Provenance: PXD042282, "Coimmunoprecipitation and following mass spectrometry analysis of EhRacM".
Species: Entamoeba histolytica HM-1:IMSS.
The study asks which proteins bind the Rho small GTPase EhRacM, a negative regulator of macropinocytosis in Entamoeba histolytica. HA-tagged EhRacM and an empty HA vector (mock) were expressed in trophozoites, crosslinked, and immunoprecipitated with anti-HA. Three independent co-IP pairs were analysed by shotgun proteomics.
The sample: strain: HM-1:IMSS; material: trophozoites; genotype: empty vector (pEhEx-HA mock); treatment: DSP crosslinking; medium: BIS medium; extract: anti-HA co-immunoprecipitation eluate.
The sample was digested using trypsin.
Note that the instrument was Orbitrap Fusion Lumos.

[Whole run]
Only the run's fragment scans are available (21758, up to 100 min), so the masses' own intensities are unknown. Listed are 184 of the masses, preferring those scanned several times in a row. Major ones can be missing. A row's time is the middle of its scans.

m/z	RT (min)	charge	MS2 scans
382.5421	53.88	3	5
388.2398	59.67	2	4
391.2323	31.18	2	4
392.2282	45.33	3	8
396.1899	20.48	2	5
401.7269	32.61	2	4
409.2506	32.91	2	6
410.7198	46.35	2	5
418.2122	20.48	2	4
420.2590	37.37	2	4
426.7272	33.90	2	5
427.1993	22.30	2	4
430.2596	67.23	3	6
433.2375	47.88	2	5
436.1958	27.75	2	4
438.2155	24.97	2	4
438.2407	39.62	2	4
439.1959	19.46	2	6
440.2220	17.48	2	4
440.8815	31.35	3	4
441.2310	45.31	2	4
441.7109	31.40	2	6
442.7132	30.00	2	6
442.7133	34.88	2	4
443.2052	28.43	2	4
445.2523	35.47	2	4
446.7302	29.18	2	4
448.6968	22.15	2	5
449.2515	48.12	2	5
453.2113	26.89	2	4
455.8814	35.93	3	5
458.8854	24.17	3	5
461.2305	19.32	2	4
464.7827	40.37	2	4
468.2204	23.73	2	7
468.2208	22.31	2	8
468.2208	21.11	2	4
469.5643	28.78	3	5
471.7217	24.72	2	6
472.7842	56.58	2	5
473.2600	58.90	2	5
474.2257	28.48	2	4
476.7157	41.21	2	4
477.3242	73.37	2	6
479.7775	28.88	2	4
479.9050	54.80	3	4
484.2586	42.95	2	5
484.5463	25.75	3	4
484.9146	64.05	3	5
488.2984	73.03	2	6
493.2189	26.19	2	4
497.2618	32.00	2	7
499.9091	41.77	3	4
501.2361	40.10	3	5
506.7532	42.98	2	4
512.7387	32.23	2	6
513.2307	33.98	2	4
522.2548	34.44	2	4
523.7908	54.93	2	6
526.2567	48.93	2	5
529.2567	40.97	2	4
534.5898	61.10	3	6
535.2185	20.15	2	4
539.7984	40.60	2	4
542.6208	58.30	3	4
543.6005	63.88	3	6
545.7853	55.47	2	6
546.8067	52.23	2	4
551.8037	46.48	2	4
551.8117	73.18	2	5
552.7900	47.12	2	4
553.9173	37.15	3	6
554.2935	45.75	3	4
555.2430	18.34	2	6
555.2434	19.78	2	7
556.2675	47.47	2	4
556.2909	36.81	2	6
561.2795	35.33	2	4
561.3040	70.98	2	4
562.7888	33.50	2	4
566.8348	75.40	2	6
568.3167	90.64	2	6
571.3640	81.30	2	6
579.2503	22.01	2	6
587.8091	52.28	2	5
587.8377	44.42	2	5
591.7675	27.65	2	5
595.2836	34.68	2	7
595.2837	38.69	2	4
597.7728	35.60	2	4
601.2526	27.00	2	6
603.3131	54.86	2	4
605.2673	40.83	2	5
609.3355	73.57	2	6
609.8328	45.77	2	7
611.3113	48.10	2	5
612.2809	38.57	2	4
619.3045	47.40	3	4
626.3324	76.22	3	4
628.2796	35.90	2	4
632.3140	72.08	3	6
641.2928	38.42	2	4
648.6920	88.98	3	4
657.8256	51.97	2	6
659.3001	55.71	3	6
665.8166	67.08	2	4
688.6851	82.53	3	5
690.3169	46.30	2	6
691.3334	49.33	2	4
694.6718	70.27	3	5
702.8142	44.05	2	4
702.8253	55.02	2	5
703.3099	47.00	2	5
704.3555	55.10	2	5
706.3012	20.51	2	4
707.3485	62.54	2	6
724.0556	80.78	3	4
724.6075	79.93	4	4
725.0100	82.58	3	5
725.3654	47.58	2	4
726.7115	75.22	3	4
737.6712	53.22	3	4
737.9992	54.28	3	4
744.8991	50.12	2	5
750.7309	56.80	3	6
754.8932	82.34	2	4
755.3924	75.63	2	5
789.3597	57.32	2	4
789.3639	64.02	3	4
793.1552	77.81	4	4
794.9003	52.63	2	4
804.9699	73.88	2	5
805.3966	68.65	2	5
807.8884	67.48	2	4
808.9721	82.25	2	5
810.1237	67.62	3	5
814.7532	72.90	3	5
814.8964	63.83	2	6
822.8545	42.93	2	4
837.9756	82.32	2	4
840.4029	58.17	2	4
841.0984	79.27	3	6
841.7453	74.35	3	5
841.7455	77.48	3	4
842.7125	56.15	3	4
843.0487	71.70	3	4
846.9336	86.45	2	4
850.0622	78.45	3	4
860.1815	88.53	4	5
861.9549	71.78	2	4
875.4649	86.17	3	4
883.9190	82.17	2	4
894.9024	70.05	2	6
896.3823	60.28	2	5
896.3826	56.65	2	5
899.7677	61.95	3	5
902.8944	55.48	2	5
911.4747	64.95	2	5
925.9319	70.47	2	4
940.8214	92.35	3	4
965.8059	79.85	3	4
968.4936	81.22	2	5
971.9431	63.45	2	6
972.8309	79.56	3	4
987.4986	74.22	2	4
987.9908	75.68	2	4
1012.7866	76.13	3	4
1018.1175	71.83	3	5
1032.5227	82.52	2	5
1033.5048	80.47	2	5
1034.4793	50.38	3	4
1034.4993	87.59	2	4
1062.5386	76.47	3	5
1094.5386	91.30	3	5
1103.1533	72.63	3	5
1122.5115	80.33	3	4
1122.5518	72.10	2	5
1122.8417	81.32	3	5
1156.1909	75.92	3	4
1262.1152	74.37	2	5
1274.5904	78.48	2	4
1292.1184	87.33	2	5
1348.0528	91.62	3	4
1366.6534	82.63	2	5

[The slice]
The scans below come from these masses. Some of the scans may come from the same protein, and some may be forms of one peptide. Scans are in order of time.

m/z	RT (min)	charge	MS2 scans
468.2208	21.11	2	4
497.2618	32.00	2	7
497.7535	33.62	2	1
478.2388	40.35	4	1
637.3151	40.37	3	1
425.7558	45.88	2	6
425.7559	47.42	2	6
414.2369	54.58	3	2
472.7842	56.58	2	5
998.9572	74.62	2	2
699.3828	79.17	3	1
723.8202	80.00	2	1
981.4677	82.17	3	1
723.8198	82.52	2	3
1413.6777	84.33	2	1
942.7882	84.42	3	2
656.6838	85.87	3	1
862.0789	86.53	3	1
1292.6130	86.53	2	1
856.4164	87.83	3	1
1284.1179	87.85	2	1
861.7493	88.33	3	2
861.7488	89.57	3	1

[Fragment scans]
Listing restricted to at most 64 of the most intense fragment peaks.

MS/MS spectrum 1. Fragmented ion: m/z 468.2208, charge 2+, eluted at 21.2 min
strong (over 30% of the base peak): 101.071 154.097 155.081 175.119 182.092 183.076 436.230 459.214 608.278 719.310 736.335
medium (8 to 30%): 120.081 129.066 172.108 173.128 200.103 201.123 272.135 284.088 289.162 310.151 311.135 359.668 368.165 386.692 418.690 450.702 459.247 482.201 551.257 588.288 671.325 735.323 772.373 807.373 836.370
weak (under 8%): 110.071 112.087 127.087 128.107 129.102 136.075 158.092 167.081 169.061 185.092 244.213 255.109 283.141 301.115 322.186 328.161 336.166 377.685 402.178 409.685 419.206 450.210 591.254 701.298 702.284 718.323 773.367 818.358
What it could be:
1. QAQGDFNR (prob. 99%)
Fragment assignments: 101.071 (a1), 112.087 (R-17 immonium), 120.081 (F immonium), 158.092 (y1-17), 172.108 (a2), 175.119 (y1), 182.092 (b2-18), 183.076 (b2-17), 200.103 (b2), 272.135 (y2-17), 289.162 (y2), 301.115 (int(QGD)), 310.151 (b3-18), 311.135 (b3-17), 328.161 (b3), 359.668 (y6-18^2+), 419.206 (y3-17), 436.230 (y3), 459.214 (prec-18^2+), 482.201 (b5-18), 551.257 (y4), 591.254 (y5-17), 608.278 (y5), 718.323 (y6-18), 719.310 (y6-17), 736.335 (y6), 807.373 (y7)

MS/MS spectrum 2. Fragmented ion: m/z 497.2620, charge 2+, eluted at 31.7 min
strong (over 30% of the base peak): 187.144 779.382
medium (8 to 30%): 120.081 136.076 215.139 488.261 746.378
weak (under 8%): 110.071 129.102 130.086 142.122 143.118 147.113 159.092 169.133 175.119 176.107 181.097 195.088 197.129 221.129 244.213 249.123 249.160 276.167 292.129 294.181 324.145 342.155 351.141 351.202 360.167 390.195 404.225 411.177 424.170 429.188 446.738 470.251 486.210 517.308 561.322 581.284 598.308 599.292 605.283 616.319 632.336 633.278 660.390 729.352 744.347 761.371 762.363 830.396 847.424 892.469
What it could be:
1. TIYQHGFK (prob. 99%)
Fragment assignments: 110.071 (H immonium), 120.081 (F immonium), 129.102 (y1-18), 130.086 (y1-17), 136.076 (Y immonium), 147.113 (y1), 187.144 (a2), 195.088 (int(HG)), 197.129 (b2-18), 215.139 (b2), 292.129 (int(YQ)), 294.181 (y2), 342.155 (int(HGF)), 351.202 (y3), 390.195 (y6^2+), 429.188 (int(YQH)), 446.738 (y7^2+), 470.251 (y4-18), 486.210 (int(YQHG)), 488.261 (y4), 599.292 (y5-17), 616.319 (y5), 762.363 (y6-17), 779.382 (y6), 892.469 (y7)

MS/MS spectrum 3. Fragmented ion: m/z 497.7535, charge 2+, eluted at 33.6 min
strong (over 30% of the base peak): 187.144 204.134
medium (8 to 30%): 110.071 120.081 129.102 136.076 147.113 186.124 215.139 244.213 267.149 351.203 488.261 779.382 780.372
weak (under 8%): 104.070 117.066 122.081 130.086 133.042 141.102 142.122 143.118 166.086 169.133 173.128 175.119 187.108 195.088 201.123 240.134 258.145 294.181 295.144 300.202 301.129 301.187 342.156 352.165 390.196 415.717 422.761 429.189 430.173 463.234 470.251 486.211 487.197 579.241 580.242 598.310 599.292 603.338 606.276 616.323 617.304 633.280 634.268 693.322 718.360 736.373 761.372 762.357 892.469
What it could be:
1. TIYQHGFK picked at isotope +1 (prob. 65%)
2. TIYQ[+0.9840]HGFK (prob. 5%)
Fragment assignments under the best match: 110.071 (H immonium), 120.081 (F immonium), 129.102 (y1-18), 130.086 (y1-17), 136.076 (Y immonium), 147.113 (y1), 187.144 (a2), 195.088 (int(HG)), 215.139 (b2), 294.181 (y2), 342.156 (int(HGF)), 351.203 (y3), 390.196 (y6^2+), 429.189 (int(YQH)), 470.251 (y4-18), 486.211 (int(YQHG)), 488.261 (y4), 599.292 (y5-17), 616.323 (y5), 762.357 (y6-17), 779.382 (y6), 892.469 (y7)

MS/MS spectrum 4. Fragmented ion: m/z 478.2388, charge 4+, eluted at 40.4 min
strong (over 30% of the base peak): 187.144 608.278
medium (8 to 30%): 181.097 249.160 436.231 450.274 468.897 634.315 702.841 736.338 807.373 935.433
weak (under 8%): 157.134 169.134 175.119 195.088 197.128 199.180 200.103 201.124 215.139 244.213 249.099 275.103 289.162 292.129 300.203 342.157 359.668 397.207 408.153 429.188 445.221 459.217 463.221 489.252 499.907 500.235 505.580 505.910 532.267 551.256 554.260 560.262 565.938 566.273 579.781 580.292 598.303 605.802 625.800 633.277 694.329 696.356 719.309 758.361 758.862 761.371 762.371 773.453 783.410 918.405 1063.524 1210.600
Against scan 2, this peptide measures about 916.42 Da heavier. Recurring here: scan 2's b2. Shifted by that mass: that scan's y1 to 1063.524 (y9 here), y2 to 1210.600 (y10 here).
What it could be:
1. TIYQHGFKQAQGDFNR (prob. 99%)
Fragment assignments: 175.119 (y1), 187.144 (a2), 195.088 (int(HG)), 197.128 (b2-18), 200.103 (int(QA)), 215.139 (b2), 289.162 (y2), 292.129 (int(YQ)), 342.157 (b6-17^2+), 359.668 (y6-18^2+), 429.188 (int(YQH)), 436.231 (y3), 459.217 (y8-18^2+), 468.897 (y12^3+), 532.267 (y9^2+), 551.256 (y4), 565.938 (y14^3+), 566.273 (y14^3+ iso1), 605.802 (y10^2+), 608.278 (y5), 625.800 (y11-17^2+), 634.315 (y11^2+), 694.329 (y12-17^2+), 702.841 (y12^2+), 719.309 (y6-17), 736.338 (y6), 758.361 (y13-17^2+), 758.862 (y13-17^2+ iso1), 807.373 (y7), 918.405 (y8-17), 935.433 (y8), 1063.524 (y9), 1210.600 (y10)

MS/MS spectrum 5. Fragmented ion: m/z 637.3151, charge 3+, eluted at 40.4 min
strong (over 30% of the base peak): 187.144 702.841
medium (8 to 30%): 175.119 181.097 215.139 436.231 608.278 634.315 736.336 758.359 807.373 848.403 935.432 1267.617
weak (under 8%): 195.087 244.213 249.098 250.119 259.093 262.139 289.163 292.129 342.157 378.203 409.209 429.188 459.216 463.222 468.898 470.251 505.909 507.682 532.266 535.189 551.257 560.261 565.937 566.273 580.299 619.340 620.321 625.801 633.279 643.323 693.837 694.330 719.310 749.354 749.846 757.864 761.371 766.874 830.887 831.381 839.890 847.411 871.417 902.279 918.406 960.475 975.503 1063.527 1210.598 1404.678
The same neutral mass as scan 4, at another charge and at about the same time. Recurring here: scan 4's y7, y8, y9, y9^2+, y10, y11^2+, y12^2+ and y14^3+.
What it could be:
1. TIYQHGFKQAQGDFNR (prob. 99%)
Fragment assignments: 175.119 (y1), 187.144 (a2), 195.087 (int(HG)), 215.139 (b2), 289.163 (y2), 292.129 (int(YQ)), 342.157 (b6-17^2+), 378.203 (b3), 429.188 (int(YQH)), 436.231 (y3), 459.216 (y8-18^2+), 470.251 (int(HGFK)), 532.266 (y9^2+), 551.257 (y4), 565.937 (y14^3+), 566.273 (y14^3+ iso1), 608.278 (y5), 625.801 (y11-17^2+), 634.315 (y11^2+), 643.323 (b5), 693.837 (y12-18^2+), 694.330 (y12-17^2+), 702.841 (y12^2+), 719.310 (y6-17), 736.336 (y6), 757.864 (y13-18^2+), 758.359 (y13-17^2+), 766.874 (y13^2+), 807.373 (y7), 839.890 (y14-17^2+), 847.411 (b7), 848.403 (y14^2+), 918.406 (y8-17), 935.432 (y8), 975.503 (b8), 1063.527 (y9), 1210.598 (y10), 1267.617 (y11), 1404.678 (y12)

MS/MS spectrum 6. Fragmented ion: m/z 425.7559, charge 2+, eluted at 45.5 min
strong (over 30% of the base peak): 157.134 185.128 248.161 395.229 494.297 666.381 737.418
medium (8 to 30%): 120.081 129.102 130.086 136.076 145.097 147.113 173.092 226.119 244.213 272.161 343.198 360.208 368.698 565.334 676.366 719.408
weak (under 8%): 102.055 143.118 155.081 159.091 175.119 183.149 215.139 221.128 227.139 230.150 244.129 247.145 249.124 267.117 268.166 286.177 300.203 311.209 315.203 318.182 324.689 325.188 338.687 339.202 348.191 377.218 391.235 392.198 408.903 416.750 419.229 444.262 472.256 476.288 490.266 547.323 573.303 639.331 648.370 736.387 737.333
What it could be:
1. LATAVFTK (prob. 99%)
Fragment assignments: 120.081 (F immonium), 129.102 (y1-18), 130.086 (y1-17), 145.097 (int(AT-28)), 147.113 (y1), 155.081 (int(AT-18)), 157.134 (a2), 173.092 (int(AT)), 185.128 (b2), 221.128 (int(FT-28)), 226.119 (int(ATA-18)), 230.150 (y2-18), 244.129 (int(ATA)), 247.145 (int(VF)), 248.161 (y2), 249.124 (int(FT)), 268.166 (b3-18), 272.161 (int(TAV)), 286.177 (b3), 318.182 (int(AVF)), 324.689 (y6-18^2+), 339.202 (b4-18), 343.198 (int(ATAV)), 348.191 (int(VFT)), 360.208 (y7-18^2+), 377.218 (y3-18), 395.229 (y3), 416.750 (prec-18^2+), 419.229 (int(TAVF)), 476.288 (y4-18), 494.297 (y4), 547.323 (y5-18), 565.334 (y5), 648.370 (y6-18), 666.381 (y6), 719.408 (y7-18), 737.418 (y7)

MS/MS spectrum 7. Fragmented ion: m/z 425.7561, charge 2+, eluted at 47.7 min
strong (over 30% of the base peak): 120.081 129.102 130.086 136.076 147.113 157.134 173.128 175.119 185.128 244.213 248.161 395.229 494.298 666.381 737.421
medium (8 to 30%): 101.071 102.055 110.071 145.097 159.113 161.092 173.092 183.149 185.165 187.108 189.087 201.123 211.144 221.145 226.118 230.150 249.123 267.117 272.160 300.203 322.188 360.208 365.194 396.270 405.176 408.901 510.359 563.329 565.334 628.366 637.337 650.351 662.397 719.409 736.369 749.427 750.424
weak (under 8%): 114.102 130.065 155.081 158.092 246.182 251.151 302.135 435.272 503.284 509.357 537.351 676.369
The same precursor as scan 6, but 2 min later. Recurring here: scan 6's b2, y1, y2, y3, y4, y5, y6 and y7.
What it could be:
1. LATAVFTK (prob. 99%)
Fragment assignments: 120.081 (F immonium), 129.102 (y1-18), 130.086 (y1-17), 145.097 (int(AT-28)), 147.113 (y1), 155.081 (int(AT-18)), 157.134 (a2), 173.092 (int(AT)), 185.128 (b2), 230.150 (y2-18), 248.161 (y2), 249.123 (int(FT)), 272.160 (int(TAV)), 360.208 (y7-18^2+), 395.229 (y3), 494.298 (y4), 565.334 (y5), 666.381 (y6), 719.409 (y7-18), 737.421 (y7)

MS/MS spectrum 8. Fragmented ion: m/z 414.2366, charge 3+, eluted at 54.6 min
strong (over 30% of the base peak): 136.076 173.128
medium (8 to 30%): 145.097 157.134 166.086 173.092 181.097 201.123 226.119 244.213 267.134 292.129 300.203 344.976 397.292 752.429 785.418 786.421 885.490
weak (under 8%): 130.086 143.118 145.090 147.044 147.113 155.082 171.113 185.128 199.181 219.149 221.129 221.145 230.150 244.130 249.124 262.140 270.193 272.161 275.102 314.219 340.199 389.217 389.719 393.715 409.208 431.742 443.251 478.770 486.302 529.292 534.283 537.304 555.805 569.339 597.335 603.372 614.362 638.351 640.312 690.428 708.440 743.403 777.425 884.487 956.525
Compared with scan 7, this peptide measures about 390.19 Da heavier. The peaks in common include scan 7's b2 and y1. Shifted by that mass: that scan's y2 to 638.351 (y5 here), y3 to 785.418 (y6 here), y4 to 884.487 (y7 here).
What it could be:
1. LATAVFTKFDK (prob. 90%)
Fragment assignments: 130.086 (y1-17), 147.113 (y1), 157.134 (a2), 185.128 (b2), 244.130 (y2-18), 262.140 (y2), 409.208 (y3), 537.304 (y4), 638.351 (y5), 785.418 (y6), 884.487 (y7)

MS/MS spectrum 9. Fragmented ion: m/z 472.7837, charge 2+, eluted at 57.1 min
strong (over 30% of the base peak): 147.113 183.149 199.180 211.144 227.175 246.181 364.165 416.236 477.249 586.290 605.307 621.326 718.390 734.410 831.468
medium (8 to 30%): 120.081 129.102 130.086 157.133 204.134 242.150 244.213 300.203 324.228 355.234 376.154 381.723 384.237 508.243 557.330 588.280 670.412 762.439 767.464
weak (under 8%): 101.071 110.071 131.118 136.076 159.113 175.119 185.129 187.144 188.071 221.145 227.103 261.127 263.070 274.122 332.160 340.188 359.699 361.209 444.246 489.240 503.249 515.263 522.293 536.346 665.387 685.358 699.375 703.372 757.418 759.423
What it could be:
1. ILIQLC[+57.0215]GK (prob. 99%)
Fragment assignments: 101.071 (Q immonium), 129.102 (y1-18), 130.086 (y1-17), 147.113 (y1), 199.180 (a2), 204.134 (y2), 227.175 (b2), 242.150 (int(IQ)), 274.122 (int(LC[+57.0215])), 355.234 (int(LIQ)), 359.699 (y6^2+), 364.165 (y3), 477.249 (y4), 515.263 (int(IQLC[+57.0215])), 588.280 (y5-17), 605.307 (y5), 718.390 (y6), 831.468 (y7)
Looks chimeric with: IPILM[+15.9949]DVK/2 at m/z 472.78, with 211.144 (b2), 246.181 (y2), 324.228 (b3), 361.209 (y3), 508.243 (y4), 621.326 (y5), 699.375 (b6), 734.410 (y6)

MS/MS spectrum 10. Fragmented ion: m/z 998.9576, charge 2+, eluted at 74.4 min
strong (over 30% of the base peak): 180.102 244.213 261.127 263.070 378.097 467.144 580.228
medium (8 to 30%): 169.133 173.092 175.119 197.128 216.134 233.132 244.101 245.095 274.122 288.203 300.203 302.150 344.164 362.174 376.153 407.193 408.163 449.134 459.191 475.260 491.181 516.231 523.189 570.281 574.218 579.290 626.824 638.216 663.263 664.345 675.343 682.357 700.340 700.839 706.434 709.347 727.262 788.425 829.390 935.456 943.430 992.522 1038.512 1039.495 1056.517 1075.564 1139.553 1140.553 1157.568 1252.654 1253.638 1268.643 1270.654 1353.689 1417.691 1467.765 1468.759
What it could be:
1. ATFSKFM[+15.9949]NLTLM[+31.9898]LMDDA (prob. 60%)
2. ATFSKFM[+15.9949]NLTLMLM[+31.9898]DDA (prob. 25%)
Fragment assignments under the best match: 173.092 (b2), 302.150 (b3-18), 407.193 (b4), 408.163 (int(M[+31.9898]LM)), 523.189 (int(M[+31.9898]LMD)), 570.281 (b10-18^2+), 579.290 (b10^2+), 626.824 (b11-18^2+), 664.345 (b6-18), 682.357 (b6), 727.262 (y6), 829.390 (b7), 943.430 (b8), 992.522 (b9-64), 1038.512 (b9-18), 1039.495 (b9-17), 1056.517 (b9), 1139.553 (b10-18), 1140.553 (b10-17), 1157.568 (b10), 1252.654 (b11-18), 1253.638 (b11-17), 1270.654 (b11)

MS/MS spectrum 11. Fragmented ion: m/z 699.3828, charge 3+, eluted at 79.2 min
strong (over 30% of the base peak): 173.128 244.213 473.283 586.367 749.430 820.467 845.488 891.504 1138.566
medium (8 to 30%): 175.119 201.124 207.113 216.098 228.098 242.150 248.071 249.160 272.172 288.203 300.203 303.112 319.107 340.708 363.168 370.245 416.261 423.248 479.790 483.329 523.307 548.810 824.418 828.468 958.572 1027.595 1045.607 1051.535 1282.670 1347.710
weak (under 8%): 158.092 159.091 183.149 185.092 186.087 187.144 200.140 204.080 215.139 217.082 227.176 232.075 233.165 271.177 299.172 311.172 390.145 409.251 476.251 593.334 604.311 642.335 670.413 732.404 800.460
What it could be:
1. KIQISQFISC[+57.0215]AAYLGQIR (prob. 99%)
Fragment assignments: 158.092 (y1-17), 173.128 (int(IS-28)), 175.119 (y1), 186.087 (int(GQ)), 201.124 (int(IS)), 204.080 (int(C[+57.0215]A-28)), 216.098 (int(SQ)), 232.075 (int(C[+57.0215]A)), 233.165 (b4-18^2+), 242.150 (int(IQ)), 248.071 (int(SC[+57.0215])), 271.177 (y2-17), 288.203 (y2), 299.172 (int(LGQ)), 303.112 (int(C[+57.0215]AA)), 319.107 (int(SC[+57.0215]A)), 340.708 (b6-18^2+), 363.168 (int(SQF)), 370.245 (b3), 390.145 (int(SC[+57.0215]AA)), 416.261 (y3), 423.248 (b7^2+), 473.283 (y4), 476.251 (int(ISQF)), 479.790 (b8^2+), 483.329 (b4), 523.307 (b9^2+), 586.367 (y5), 732.404 (y6-17), 749.430 (y6), 820.467 (y7), 828.468 (b7-17), 845.488 (b7), 891.504 (y8), 958.572 (b8), 1027.595 (b9-18), 1045.607 (b9), 1051.535 (y9), 1138.566 (y10), 1347.710 (b12)

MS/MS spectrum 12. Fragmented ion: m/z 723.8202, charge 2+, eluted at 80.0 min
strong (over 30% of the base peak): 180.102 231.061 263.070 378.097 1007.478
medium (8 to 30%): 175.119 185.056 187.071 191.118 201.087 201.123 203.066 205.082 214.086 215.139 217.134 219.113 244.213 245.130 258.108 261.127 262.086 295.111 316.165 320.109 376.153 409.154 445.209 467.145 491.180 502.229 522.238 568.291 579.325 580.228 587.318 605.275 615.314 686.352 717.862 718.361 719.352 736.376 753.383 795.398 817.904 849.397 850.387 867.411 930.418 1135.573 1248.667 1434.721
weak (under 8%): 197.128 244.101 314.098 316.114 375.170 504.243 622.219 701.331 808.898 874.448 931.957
What it could be:
1. FM[+15.9949]NLTLMLM[+15.9949]DDA (prob. 99%)
Fragment assignments: 187.071 (y2-18), 205.082 (y2), 295.111 (b2), 320.109 (y3), 375.170 (int(M[+15.9949]NL)), 376.153 (int(LM[+15.9949]D)), 378.097 (int(M[+15.9949]DD)), 409.154 (b3), 467.145 (y4), 491.180 (int(LM[+15.9949]DD)), 522.238 (b4), 580.228 (y5), 605.275 (b5-18), 718.361 (b6-18), 736.376 (b6), 849.397 (b7-18), 850.387 (b7-17), 867.411 (b7)
Looks chimeric with: AFPFAEGLAEDIEAGEIKPDTDFKER/4 at m/z 724.61, with 175.119 (y1), 219.113 (b2), 316.165 (b3), 579.325 (y4), 795.398 (y6), 1007.478 (y8), 1135.573 (y9), 1434.721 (y12)

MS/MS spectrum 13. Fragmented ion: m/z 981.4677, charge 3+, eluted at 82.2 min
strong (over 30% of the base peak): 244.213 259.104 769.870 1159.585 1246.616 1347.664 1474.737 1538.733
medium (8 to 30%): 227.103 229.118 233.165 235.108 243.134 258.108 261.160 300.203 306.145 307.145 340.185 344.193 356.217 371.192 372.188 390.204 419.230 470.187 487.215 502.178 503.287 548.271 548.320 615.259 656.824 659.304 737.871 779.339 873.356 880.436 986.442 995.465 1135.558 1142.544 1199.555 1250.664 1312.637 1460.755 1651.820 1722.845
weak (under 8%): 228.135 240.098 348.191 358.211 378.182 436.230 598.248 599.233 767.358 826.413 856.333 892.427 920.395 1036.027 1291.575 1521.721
What it could be:
1. SGNLDEQEIYAALPELGFDLNM[+15.9949]KAC[+57.0215]K (prob. 99%)
Fragment assignments: 259.104 (b3), 306.145 (int(YAA)), 307.145 (y2), 340.185 (int(LPE)), 344.193 (a4), 348.191 (int(IYA)), 371.192 (int(QEI)), 372.188 (b4), 378.182 (y3), 419.230 (int(IYAA)), 470.187 (b5-17), 487.215 (b5), 502.178 (int(DEQE)), 598.248 (b6-18), 599.233 (b6-17), 656.824 (y11^2+), 659.304 (int(PELGFD)), 737.871 (y13-64^2+), 767.358 (y6), 769.870 (y13^2+), 826.413 (y14^2+), 856.333 (b8-17), 873.356 (b8), 880.436 (y7), 986.442 (b9), 995.465 (y8), 1135.558 (y10-64), 1142.544 (y9), 1199.555 (y10), 1291.575 (b12), 1312.637 (y11), 1474.737 (y13-64), 1521.721 (y13-17), 1538.733 (y13), 1651.820 (y14), 1722.845 (y15)
Looks chimeric with: FIELLTSPGLINNDFNR/2 at m/z 982.02, with 261.160 (b2), 390.204 (b3), 436.230 (y3), 503.287 (b4), 779.339 (y6), 892.427 (y7), 1159.585 (y10), 1246.616 (y11), 1347.664 (y12), 1460.755 (y13)

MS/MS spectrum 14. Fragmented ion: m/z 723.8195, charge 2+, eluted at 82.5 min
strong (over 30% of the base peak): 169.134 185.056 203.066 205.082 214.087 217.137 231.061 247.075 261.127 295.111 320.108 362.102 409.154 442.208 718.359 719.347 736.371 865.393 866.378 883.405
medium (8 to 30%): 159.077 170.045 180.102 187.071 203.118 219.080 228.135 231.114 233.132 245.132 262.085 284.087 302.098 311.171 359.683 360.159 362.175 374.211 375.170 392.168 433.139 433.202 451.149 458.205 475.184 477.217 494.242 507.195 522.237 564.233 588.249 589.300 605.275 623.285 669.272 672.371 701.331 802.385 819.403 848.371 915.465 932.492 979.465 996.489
Same precursor as scan 12, but 3 min later. A modification may sit on another residue here, which would move the fragments between the two sites. Recurring here: scan 12's b2, b3, b4, b6, y2 and y3.
What it could be:
1. FM[+15.9949]NLTLM[+15.9949]LMDDA (prob. 99%)
Fragment assignments: 187.071 (y2-18), 203.066 (int(DD-28)), 205.082 (y2), 217.137 (int(LM-28)), 219.080 (int(MD-28)), 228.135 (int(NL)), 231.061 (int(DD)), 231.114 (b2-64), 233.132 (int(LM[+15.9949]-28)), 245.132 (int(LM)), 247.075 (int(MD)), 261.127 (int(LM[+15.9949])), 262.085 (int(M[+15.9949]N)), 295.111 (b2), 302.098 (y3-18), 320.108 (y3), 360.159 (int(LMD)), 362.102 (int(MDD)), 362.175 (int(TLM[+15.9949])), 374.211 (int(LM[+15.9949]L)), 375.170 (int(M[+15.9949]NL)), 392.168 (int(M[+15.9949]LM)), 409.154 (b3), 433.139 (y4-18), 451.149 (y4), 475.184 (int(LMDD)), 494.242 (a4), 507.195 (int(M[+15.9949]LMD)), 522.237 (b4), 564.233 (y5), 605.275 (b5-18), 623.285 (b5), 672.371 (b6-64), 718.359 (b6-18), 719.347 (b6-17), 736.371 (b6), 819.403 (b7-64), 865.393 (b7-18), 866.378 (b7-17), 883.405 (b7), 932.492 (b8-64), 979.465 (b8-17), 996.489 (b8)

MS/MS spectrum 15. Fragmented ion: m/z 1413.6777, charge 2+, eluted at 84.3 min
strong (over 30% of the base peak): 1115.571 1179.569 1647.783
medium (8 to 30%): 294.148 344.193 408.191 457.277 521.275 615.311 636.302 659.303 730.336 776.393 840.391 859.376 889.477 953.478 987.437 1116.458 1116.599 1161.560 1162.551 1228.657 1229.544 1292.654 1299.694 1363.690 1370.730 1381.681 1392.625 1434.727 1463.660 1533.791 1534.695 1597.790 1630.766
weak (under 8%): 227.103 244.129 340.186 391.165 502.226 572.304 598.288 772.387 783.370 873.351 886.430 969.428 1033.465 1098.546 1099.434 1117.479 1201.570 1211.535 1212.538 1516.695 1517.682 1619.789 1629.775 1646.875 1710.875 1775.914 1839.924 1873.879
What it could be:
1. DKSGNLDEQEIYAALPELGFDLNM[+15.9949]K (prob. 99%)
Fragment assignments: 227.103 (b2-17), 244.129 (b2), 294.148 (y2), 340.186 (int(LPE)), 344.193 (y3-64), 391.165 (y3-17), 408.191 (y3), 457.277 (y4-64), 502.226 (b5), 521.275 (y4), 572.304 (y5-64), 598.288 (b6-17), 615.311 (b6), 636.302 (y5), 659.303 (int(PELGFD)), 730.336 (b7), 776.393 (y7-64), 783.370 (y6), 840.391 (y7), 859.376 (b8), 889.477 (y8-64), 953.478 (y8), 969.428 (b9-18), 987.437 (b9), 1115.571 (y10-64), 1161.560 (y10-18), 1162.551 (y10-17), 1179.569 (y10), 1201.570 (b22-17^2+), 1212.538 (b11-17), 1228.657 (y11-64), 1292.654 (y11), 1299.694 (y12-64), 1363.690 (y12), 1370.730 (y13-64), 1381.681 (prec-64^2+), 1392.625 (b12), 1434.727 (y13), 1463.660 (b13), 1516.695 (b14-18), 1517.682 (b14-17), 1533.791 (y14-64), 1534.695 (b14), 1597.790 (y14), 1619.789 (a15), 1629.775 (b15-18), 1630.766 (b15-17), 1646.875 (y15-64), 1647.783 (b15), 1710.875 (y15), 1775.914 (y16-64), 1839.924 (y16), 1873.879 (b17)

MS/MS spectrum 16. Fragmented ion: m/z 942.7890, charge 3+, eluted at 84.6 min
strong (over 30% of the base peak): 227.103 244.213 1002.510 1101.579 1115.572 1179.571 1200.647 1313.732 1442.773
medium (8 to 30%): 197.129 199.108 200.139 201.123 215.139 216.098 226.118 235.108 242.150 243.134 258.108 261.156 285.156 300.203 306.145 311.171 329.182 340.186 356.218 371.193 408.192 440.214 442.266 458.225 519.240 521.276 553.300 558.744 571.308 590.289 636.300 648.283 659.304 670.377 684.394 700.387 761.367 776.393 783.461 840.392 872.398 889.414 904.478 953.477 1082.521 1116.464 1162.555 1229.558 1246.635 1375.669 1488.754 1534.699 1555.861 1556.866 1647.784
The same neutral mass as scan 15, in a different charge state and at about the same time. The peaks in common include that scan's b14, b15, y3, y4, y5, y7, y8 and y10.
What it could be:
1. DKSGNLDEQEIYAALPELGFDLNM[+15.9949]K (prob. 90%)
Fragment assignments: 226.118 (b2-18), 227.103 (b2-17), 285.156 (int(GNL)), 306.145 (int(YAA)), 340.186 (int(LPE)), 371.193 (int(QEI)), 408.192 (y3), 521.276 (y4), 558.744 (b10^2+), 590.289 (y10^2+), 636.300 (y5), 659.304 (int(PELGFD)), 776.393 (y7-64), 840.392 (y7), 953.477 (y8), 1082.521 (y9), 1115.572 (y10-64), 1162.555 (y10-17), 1179.571 (y10), 1229.558 (b11), 1534.699 (b14), 1647.784 (b15)

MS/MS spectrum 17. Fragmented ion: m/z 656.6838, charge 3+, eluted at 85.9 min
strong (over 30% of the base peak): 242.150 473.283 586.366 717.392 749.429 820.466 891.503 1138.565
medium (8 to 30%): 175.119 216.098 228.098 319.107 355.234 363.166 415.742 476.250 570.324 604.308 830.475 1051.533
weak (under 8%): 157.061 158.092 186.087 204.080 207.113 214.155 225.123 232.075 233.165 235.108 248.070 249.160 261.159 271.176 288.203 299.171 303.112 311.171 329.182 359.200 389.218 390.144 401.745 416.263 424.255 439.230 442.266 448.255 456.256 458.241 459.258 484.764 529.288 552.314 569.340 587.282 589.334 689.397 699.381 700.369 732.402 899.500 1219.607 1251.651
Relative to scan 11, this peptide measures about 128.10 Da lighter. Recurring here: scan 11's y3, y4, y5, y6, y7, y8, y9 and y10. Moved by the same mass: scan 11's b3 to 242.150 (b2 here), b4 to 355.234 (b3 here), b7 to 717.392 (b6 here), b8 to 830.475 (b7 here), b12 to 1219.607 (b11 here).
What it could be:
1. IQISQFISC[+57.0215]AAYLGQIR (prob. 99%)
Fragment assignments: 158.092 (y1-17), 175.119 (y1), 186.087 (int(GQ)), 204.080 (int(C[+57.0215]A-28)), 207.113 (int(AY-28)), 214.155 (a2), 216.098 (int(SQ)), 225.123 (b2-17), 232.075 (int(C[+57.0215]A)), 233.165 (int(FI-28)), 235.108 (int(AY)), 242.150 (b2), 248.070 (int(SC[+57.0215])), 261.159 (int(FI)), 271.176 (y2-17), 288.203 (y2), 299.171 (int(LGQ)), 303.112 (int(C[+57.0215]AA)), 311.171 (int(QIS-18)), 319.107 (int(SC[+57.0215]A)), 329.182 (int(QIS)), 355.234 (b3), 363.166 (int(SQF)), 389.218 (int(QFI)), 390.144 (int(SC[+57.0215]AA)), 416.263 (y3), 424.255 (b4-18), 442.266 (b4), 456.256 (y4-17), 473.283 (y4), 476.250 (int(ISQF)), 552.314 (b5-18), 569.340 (y5-17), 570.324 (b5), 586.366 (y5), 689.397 (a6), 699.381 (b6-18), 700.369 (b6-17), 717.392 (b6), 732.402 (y6-17), 749.429 (y6), 820.466 (y7), 830.475 (b7), 891.503 (y8), 899.500 (b8-18), 1051.533 (y9), 1138.565 (y10), 1219.607 (b11), 1251.651 (y11)

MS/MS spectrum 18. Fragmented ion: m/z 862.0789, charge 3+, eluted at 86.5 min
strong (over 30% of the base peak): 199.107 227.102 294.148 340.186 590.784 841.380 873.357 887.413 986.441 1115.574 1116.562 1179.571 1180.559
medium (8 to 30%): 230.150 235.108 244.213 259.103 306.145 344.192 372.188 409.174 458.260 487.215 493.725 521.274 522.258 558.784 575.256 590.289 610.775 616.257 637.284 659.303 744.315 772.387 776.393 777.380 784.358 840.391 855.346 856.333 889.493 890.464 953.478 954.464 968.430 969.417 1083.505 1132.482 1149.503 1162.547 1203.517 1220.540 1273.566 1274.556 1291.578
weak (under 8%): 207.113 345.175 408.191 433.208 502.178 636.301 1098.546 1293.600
Relative to scan 13, the neutral mass is about 358.17 Da lighter. Recurring here: scan 13's b3, b4, b5, b8, b9 and b12. Moved by the same mass: that scan's y7 to 522.258 (y4 here), y8 to 637.284 (y5 here), y10 to 841.380 (y7 here), y11 to 954.464 (y8 here), y13 to 1180.559 (y10 here).
What it could be:
1. SGNLDEQEIYAALPELGFDLN[+0.9840]M[+15.9949]K (prob. 98%)
Fragment assignments: 199.107 (int(PE-28)), 207.113 (int(YA-28)), 227.102 (int(PE)), 230.150 (y2-64), 235.108 (int(YA)), 259.103 (b3), 294.148 (y2), 306.145 (int(YAA)), 340.186 (int(LPE)), 344.192 (a4), 345.175 (y3-64), 372.188 (b4), 409.174 (y3), 433.208 (int(LGFD)), 458.260 (y4-64), 487.215 (b5), 502.178 (int(DEQE)), 522.258 (y4), 558.784 (y10-64^2+), 590.784 (y10^2+), 616.257 (b6), 637.284 (y5), 659.303 (int(PELGFD)), 744.315 (b7), 777.380 (y7-64), 784.358 (y6), 841.380 (y7), 855.346 (b8-18), 856.333 (b8-17), 873.357 (b8), 890.464 (y8-64), 954.464 (y8), 968.430 (b9-18), 969.417 (b9-17), 986.441 (b9), 1083.505 (y9), 1116.562 (y10-64), 1132.482 (b10-17), 1149.503 (b10), 1162.547 (y10-18), 1180.559 (y10), 1203.517 (b11-17), 1220.540 (b11), 1273.566 (b12-18), 1274.556 (b12-17), 1291.578 (b12)

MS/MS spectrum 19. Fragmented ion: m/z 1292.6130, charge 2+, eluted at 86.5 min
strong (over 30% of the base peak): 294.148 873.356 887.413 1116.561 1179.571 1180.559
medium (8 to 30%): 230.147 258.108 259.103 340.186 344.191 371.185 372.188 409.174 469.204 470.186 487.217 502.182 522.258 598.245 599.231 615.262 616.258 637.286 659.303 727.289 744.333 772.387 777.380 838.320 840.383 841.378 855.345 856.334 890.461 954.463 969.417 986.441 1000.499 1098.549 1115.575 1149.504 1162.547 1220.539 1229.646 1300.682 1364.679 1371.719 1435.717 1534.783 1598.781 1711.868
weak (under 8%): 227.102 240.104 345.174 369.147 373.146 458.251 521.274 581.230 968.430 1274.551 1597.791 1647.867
Same neutral mass as scan 18, in a different charge state and at about the same time. Shared peaks include that scan's b11, y2, y3, y4, y5, y7, y8 and y10.
What it could be:
1. SGNLDEQEIYAALPELGFDLN[+0.9840]M[+15.9949]K (prob. 99%)
Fragment assignments: 227.102 (int(PE)), 258.108 (int(EQ)), 259.103 (b3), 294.148 (y2), 340.186 (int(LPE)), 344.191 (a4), 345.174 (y3-64), 372.188 (b4), 409.174 (y3), 469.204 (b5-18), 470.186 (b5-17), 487.217 (b5), 502.182 (int(DEQE)), 522.258 (y4), 598.245 (b6-18), 599.231 (b6-17), 616.258 (b6), 637.286 (y5), 659.303 (int(PELGFD)), 727.289 (b7-17), 777.380 (y7-64), 841.378 (y7), 855.345 (b8-18), 856.334 (b8-17), 873.356 (b8), 890.461 (y8-64), 954.463 (y8), 968.430 (b9-18), 969.417 (b9-17), 986.441 (b9), 1116.561 (y10-64), 1149.504 (b10), 1162.547 (y10-18), 1180.559 (y10), 1220.539 (b11), 1229.646 (y11-64), 1274.551 (b12-17), 1300.682 (y12-64), 1364.679 (y12), 1371.719 (y13-64), 1435.717 (y13), 1534.783 (y14-64), 1598.781 (y14), 1647.867 (y15-64), 1711.868 (y15)

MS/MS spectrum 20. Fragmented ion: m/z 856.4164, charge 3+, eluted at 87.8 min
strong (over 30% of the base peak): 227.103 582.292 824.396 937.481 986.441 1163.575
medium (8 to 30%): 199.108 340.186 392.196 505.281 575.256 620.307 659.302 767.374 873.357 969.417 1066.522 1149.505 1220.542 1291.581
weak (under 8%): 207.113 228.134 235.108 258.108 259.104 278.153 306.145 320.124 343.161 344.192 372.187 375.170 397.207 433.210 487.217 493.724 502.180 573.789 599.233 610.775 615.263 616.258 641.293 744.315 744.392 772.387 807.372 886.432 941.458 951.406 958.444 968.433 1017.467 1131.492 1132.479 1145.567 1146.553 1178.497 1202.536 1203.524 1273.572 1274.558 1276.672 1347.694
Relative to scan 19, this peptide measures about 16.98 Da lighter. Shared peaks include that scan's b3, b4, b5, b6, b8, b9, b10 and b11. Moved by the same mass: that scan's y3 to 392.196, y4 to 505.281, y5 to 620.307, y7 to 824.396, y8 to 937.481.
What it could be:
1. SGNLDEQEIYAALPELGFDLNMK (prob. 99%)
Fragment assignments: 199.108 (int(PE-28)), 207.113 (int(YA-28)), 227.103 (int(PE)), 228.134 (int(NL)), 235.108 (int(YA)), 258.108 (int(EQ)), 259.104 (b3), 278.153 (y2), 306.145 (int(YAA)), 320.124 (int(GFD)), 340.186 (int(LPE)), 343.161 (int(NLD)), 344.192 (a4), 372.187 (b4), 375.170 (y3-17), 392.196 (y3), 397.207 (int(PELG)), 433.210 (int(LGFD)), 487.217 (b5), 502.180 (int(DEQE)), 505.281 (y4), 582.292 (y10^2+), 599.233 (b6-17), 616.258 (b6), 620.307 (y5), 659.302 (int(PELGFD)), 744.315 (b7), 767.374 (y6), 807.372 (y7-17), 824.396 (y7), 873.357 (b8), 937.481 (y8), 958.444 (a9), 968.433 (b9-18), 969.417 (b9-17), 986.441 (b9), 1066.522 (y9), 1131.492 (b10-18), 1132.479 (b10-17), 1145.567 (y10-18), 1146.553 (y10-17), 1149.505 (b10), 1163.575 (y10), 1202.536 (b11-18), 1203.524 (b11-17), 1220.542 (b11), 1273.572 (b12-18), 1274.558 (b12-17), 1291.581 (b12), 1347.694 (y12)

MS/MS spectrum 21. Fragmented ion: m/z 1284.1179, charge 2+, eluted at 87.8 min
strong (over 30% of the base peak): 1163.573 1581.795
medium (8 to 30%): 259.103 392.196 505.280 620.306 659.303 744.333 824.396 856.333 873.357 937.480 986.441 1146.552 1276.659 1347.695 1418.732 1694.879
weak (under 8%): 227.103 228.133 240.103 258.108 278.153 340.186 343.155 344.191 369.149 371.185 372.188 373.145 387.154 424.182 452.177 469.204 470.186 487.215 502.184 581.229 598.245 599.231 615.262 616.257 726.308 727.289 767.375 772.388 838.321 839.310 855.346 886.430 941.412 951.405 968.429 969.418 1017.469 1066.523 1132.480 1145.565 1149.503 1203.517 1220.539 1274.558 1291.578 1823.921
Same neutral mass as scan 20, in a different charge state and at about the same time. Shared peaks include scan 20's y4, y5, y6, y7, y8, y9, y10 and y12.
What it could be:
1. SGNLDEQEIYAALPELGFDLNMK (prob. 99%)
Fragment assignments: 227.103 (int(PE)), 228.133 (int(NL)), 258.108 (int(EQ)), 259.103 (b3), 278.153 (y2), 340.186 (int(LPE)), 344.191 (a4), 372.188 (b4), 392.196 (y3), 469.204 (b5-18), 470.186 (b5-17), 487.215 (b5), 505.280 (y4), 598.245 (b6-18), 599.231 (b6-17), 616.257 (b6), 620.306 (y5), 659.303 (int(PELGFD)), 726.308 (b7-18), 727.289 (b7-17), 767.375 (y6), 824.396 (y7), 855.346 (b8-18), 856.333 (b8-17), 873.357 (b8), 937.480 (y8), 968.429 (b9-18), 969.418 (b9-17), 986.441 (b9), 1066.523 (y9), 1132.480 (b10-17), 1145.565 (y10-18), 1146.552 (y10-17), 1149.503 (b10), 1163.573 (y10), 1203.517 (b11-17), 1220.539 (b11), 1274.558 (b12-17), 1276.659 (y11), 1291.578 (b12), 1347.695 (y12), 1418.732 (y13), 1581.795 (y14), 1694.879 (y15), 1823.921 (y16)

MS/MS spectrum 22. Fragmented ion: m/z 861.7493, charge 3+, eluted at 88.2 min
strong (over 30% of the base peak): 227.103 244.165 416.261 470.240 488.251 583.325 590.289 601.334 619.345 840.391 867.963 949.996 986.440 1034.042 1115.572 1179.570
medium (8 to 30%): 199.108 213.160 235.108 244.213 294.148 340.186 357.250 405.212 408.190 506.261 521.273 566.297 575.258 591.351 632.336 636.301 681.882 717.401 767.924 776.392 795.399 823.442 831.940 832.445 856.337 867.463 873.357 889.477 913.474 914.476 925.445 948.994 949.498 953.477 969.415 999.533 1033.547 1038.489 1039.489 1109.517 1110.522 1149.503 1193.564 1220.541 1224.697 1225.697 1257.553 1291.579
Relative to scan 19, this peptide measures about 0.99 Da lighter. Shared peaks include scan 19's b8, b9, b10, b11 and y2. Shifted by that mass: that scan's y3 to 408.190, y4 to 521.273, y5 to 636.301, y7 to 840.391, y8 to 953.477.
What it could be:
1. SGNLDEQEIYAALPELGFDLNM[+15.9949]K (prob. 99%)
Fragment assignments: 294.148 (y2), 340.186 (int(LPE)), 408.190 (y3), 521.273 (y4), 590.289 (y10^2+), 636.301 (y5), 776.392 (y7-64), 840.391 (y7), 856.337 (b8-17), 873.357 (b8), 889.477 (y8-64), 953.477 (y8), 969.415 (b9-17), 986.440 (b9), 1115.572 (y10-64), 1149.503 (b10), 1179.570 (y10), 1220.541 (b11), 1291.579 (b12)
Looks chimeric with: RAIADTGLDVLVHATEAYVSVM[+15.9949]ANEYTDGLAR/4 at m/z 860.18, with 416.261 (y4), 632.336 (y6), 795.399 (y7), 913.474 (b9), 1038.489 (y9), 1109.517 (y10), 1224.697 (b12)

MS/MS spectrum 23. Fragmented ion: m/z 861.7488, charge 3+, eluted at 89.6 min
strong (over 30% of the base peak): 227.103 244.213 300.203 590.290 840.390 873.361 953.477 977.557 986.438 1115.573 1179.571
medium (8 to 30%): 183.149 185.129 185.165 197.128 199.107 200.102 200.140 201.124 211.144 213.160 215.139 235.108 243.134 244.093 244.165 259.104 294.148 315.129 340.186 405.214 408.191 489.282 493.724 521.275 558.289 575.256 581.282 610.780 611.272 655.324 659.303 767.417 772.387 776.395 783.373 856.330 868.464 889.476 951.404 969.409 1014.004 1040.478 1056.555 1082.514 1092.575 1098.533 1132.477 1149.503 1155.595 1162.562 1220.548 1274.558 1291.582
The same precursor as scan 22. The peaks in common include scan 22's b12, y2, y3, y4, y7, y8, y10 and y10^2+.
What it could be:
1. SGNLDEQEIYAALPELGFDLNM[+15.9949]K (prob. 99%)
Fragment assignments: 183.149 (int(LP-28)), 185.129 (int(AL)), 199.107 (int(PE-28)), 211.144 (int(LP)), 215.139 (int(EI-28)), 227.103 (int(PE)), 235.108 (int(YA)), 243.134 (int(EI)), 259.104 (b3), 294.148 (y2), 340.186 (int(LPE)), 408.191 (y3), 521.275 (y4), 558.289 (y10-64^2+), 581.282 (y10-18^2+), 590.290 (y10^2+), 659.303 (int(PELGFD)), 776.395 (y7-64), 783.373 (y6), 840.390 (y7), 856.330 (b8-17), 873.361 (b8), 889.476 (y8-64), 953.477 (y8), 969.409 (b9-17), 986.438 (b9), 1082.514 (y9), 1115.573 (y10-64), 1132.477 (b10-17), 1149.503 (b10), 1179.571 (y10), 1220.548 (b11), 1274.558 (b12-17), 1291.582 (b12)

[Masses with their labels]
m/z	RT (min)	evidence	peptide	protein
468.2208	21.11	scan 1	QAQGDFNR	Grainin 1 (C4MAF9)
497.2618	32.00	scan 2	TIYQHGFK	Grainin 1 (C4MAF9)
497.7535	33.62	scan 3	TIYQHGFK picked at isotope +1 (uncertain)	Grainin 1 (C4MAF9), if the peptide is right
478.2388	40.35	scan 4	TIYQHGFKQAQGDFNR	Grainin 1 (C4MAF9)
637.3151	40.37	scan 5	TIYQHGFKQAQGDFNR	Grainin 1 (C4MAF9)
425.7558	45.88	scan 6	LATAVFTK	Grainin 1 (C4MAF9)
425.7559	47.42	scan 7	LATAVFTK	Grainin 1 (C4MAF9)
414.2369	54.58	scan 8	LATAVFTKFDK	Grainin 1 (C4MAF9)
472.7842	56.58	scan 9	ILIQLC[+57.0215]GK	Grainin 1 (C4MAF9)
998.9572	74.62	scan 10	ATFSKFM[+15.9949]NLTLM[+31.9898]LMDDA (site uncertain)	Grainin 1 (C4MAF9)
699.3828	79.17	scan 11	KIQISQFISC[+57.0215]AAYLGQIR	Grainin 1 (C4MAF9)
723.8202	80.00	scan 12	FM[+15.9949]NLTLMLM[+15.9949]DDA	Grainin 1 (C4MAF9)
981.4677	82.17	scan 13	SGNLDEQEIYAALPELGFDLNM[+15.9949]KAC[+57.0215]K	Grainin 1 (C4MAF9)
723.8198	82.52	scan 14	FM[+15.9949]NLTLM[+15.9949]LMDDA	Grainin 1 (C4MAF9)
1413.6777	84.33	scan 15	DKSGNLDEQEIYAALPELGFDLNM[+15.9949]K	Grainin 1 (C4MAF9)
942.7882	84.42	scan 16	DKSGNLDEQEIYAALPELGFDLNM[+15.9949]K	Grainin 1 (C4MAF9)
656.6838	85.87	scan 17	IQISQFISC[+57.0215]AAYLGQIR	Grainin 1 (C4MAF9)
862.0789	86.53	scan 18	SGNLDEQEIYAALPELGFDLN[+0.9840]M[+15.9949]K	Grainin 1 (C4MAF9)
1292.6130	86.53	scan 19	SGNLDEQEIYAALPELGFDLN[+0.9840]M[+15.9949]K	Grainin 1 (C4MAF9)
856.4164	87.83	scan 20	SGNLDEQEIYAALPELGFDLNMK	Grainin 1 (C4MAF9)
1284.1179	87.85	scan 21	SGNLDEQEIYAALPELGFDLNMK	Grainin 1 (C4MAF9)
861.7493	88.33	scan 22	SGNLDEQEIYAALPELGFDLNM[+15.9949]K	Grainin 1 (C4MAF9)
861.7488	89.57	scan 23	SGNLDEQEIYAALPELGFDLNM[+15.9949]K	Grainin 1 (C4MAF9)

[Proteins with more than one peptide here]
- Scans 1, 2, 4, 5, 6, 7, 8, 9, 10, 11, 12, 13, 14, 15, 16, 17, 18, 19, 20, 21, 22 and 23: 13 peptides of Grainin 1 (EHI_167300, C4MAF9). These scans cover residues 113-159 and 165-215 of its 215 residues. Scan 3 may belong here too.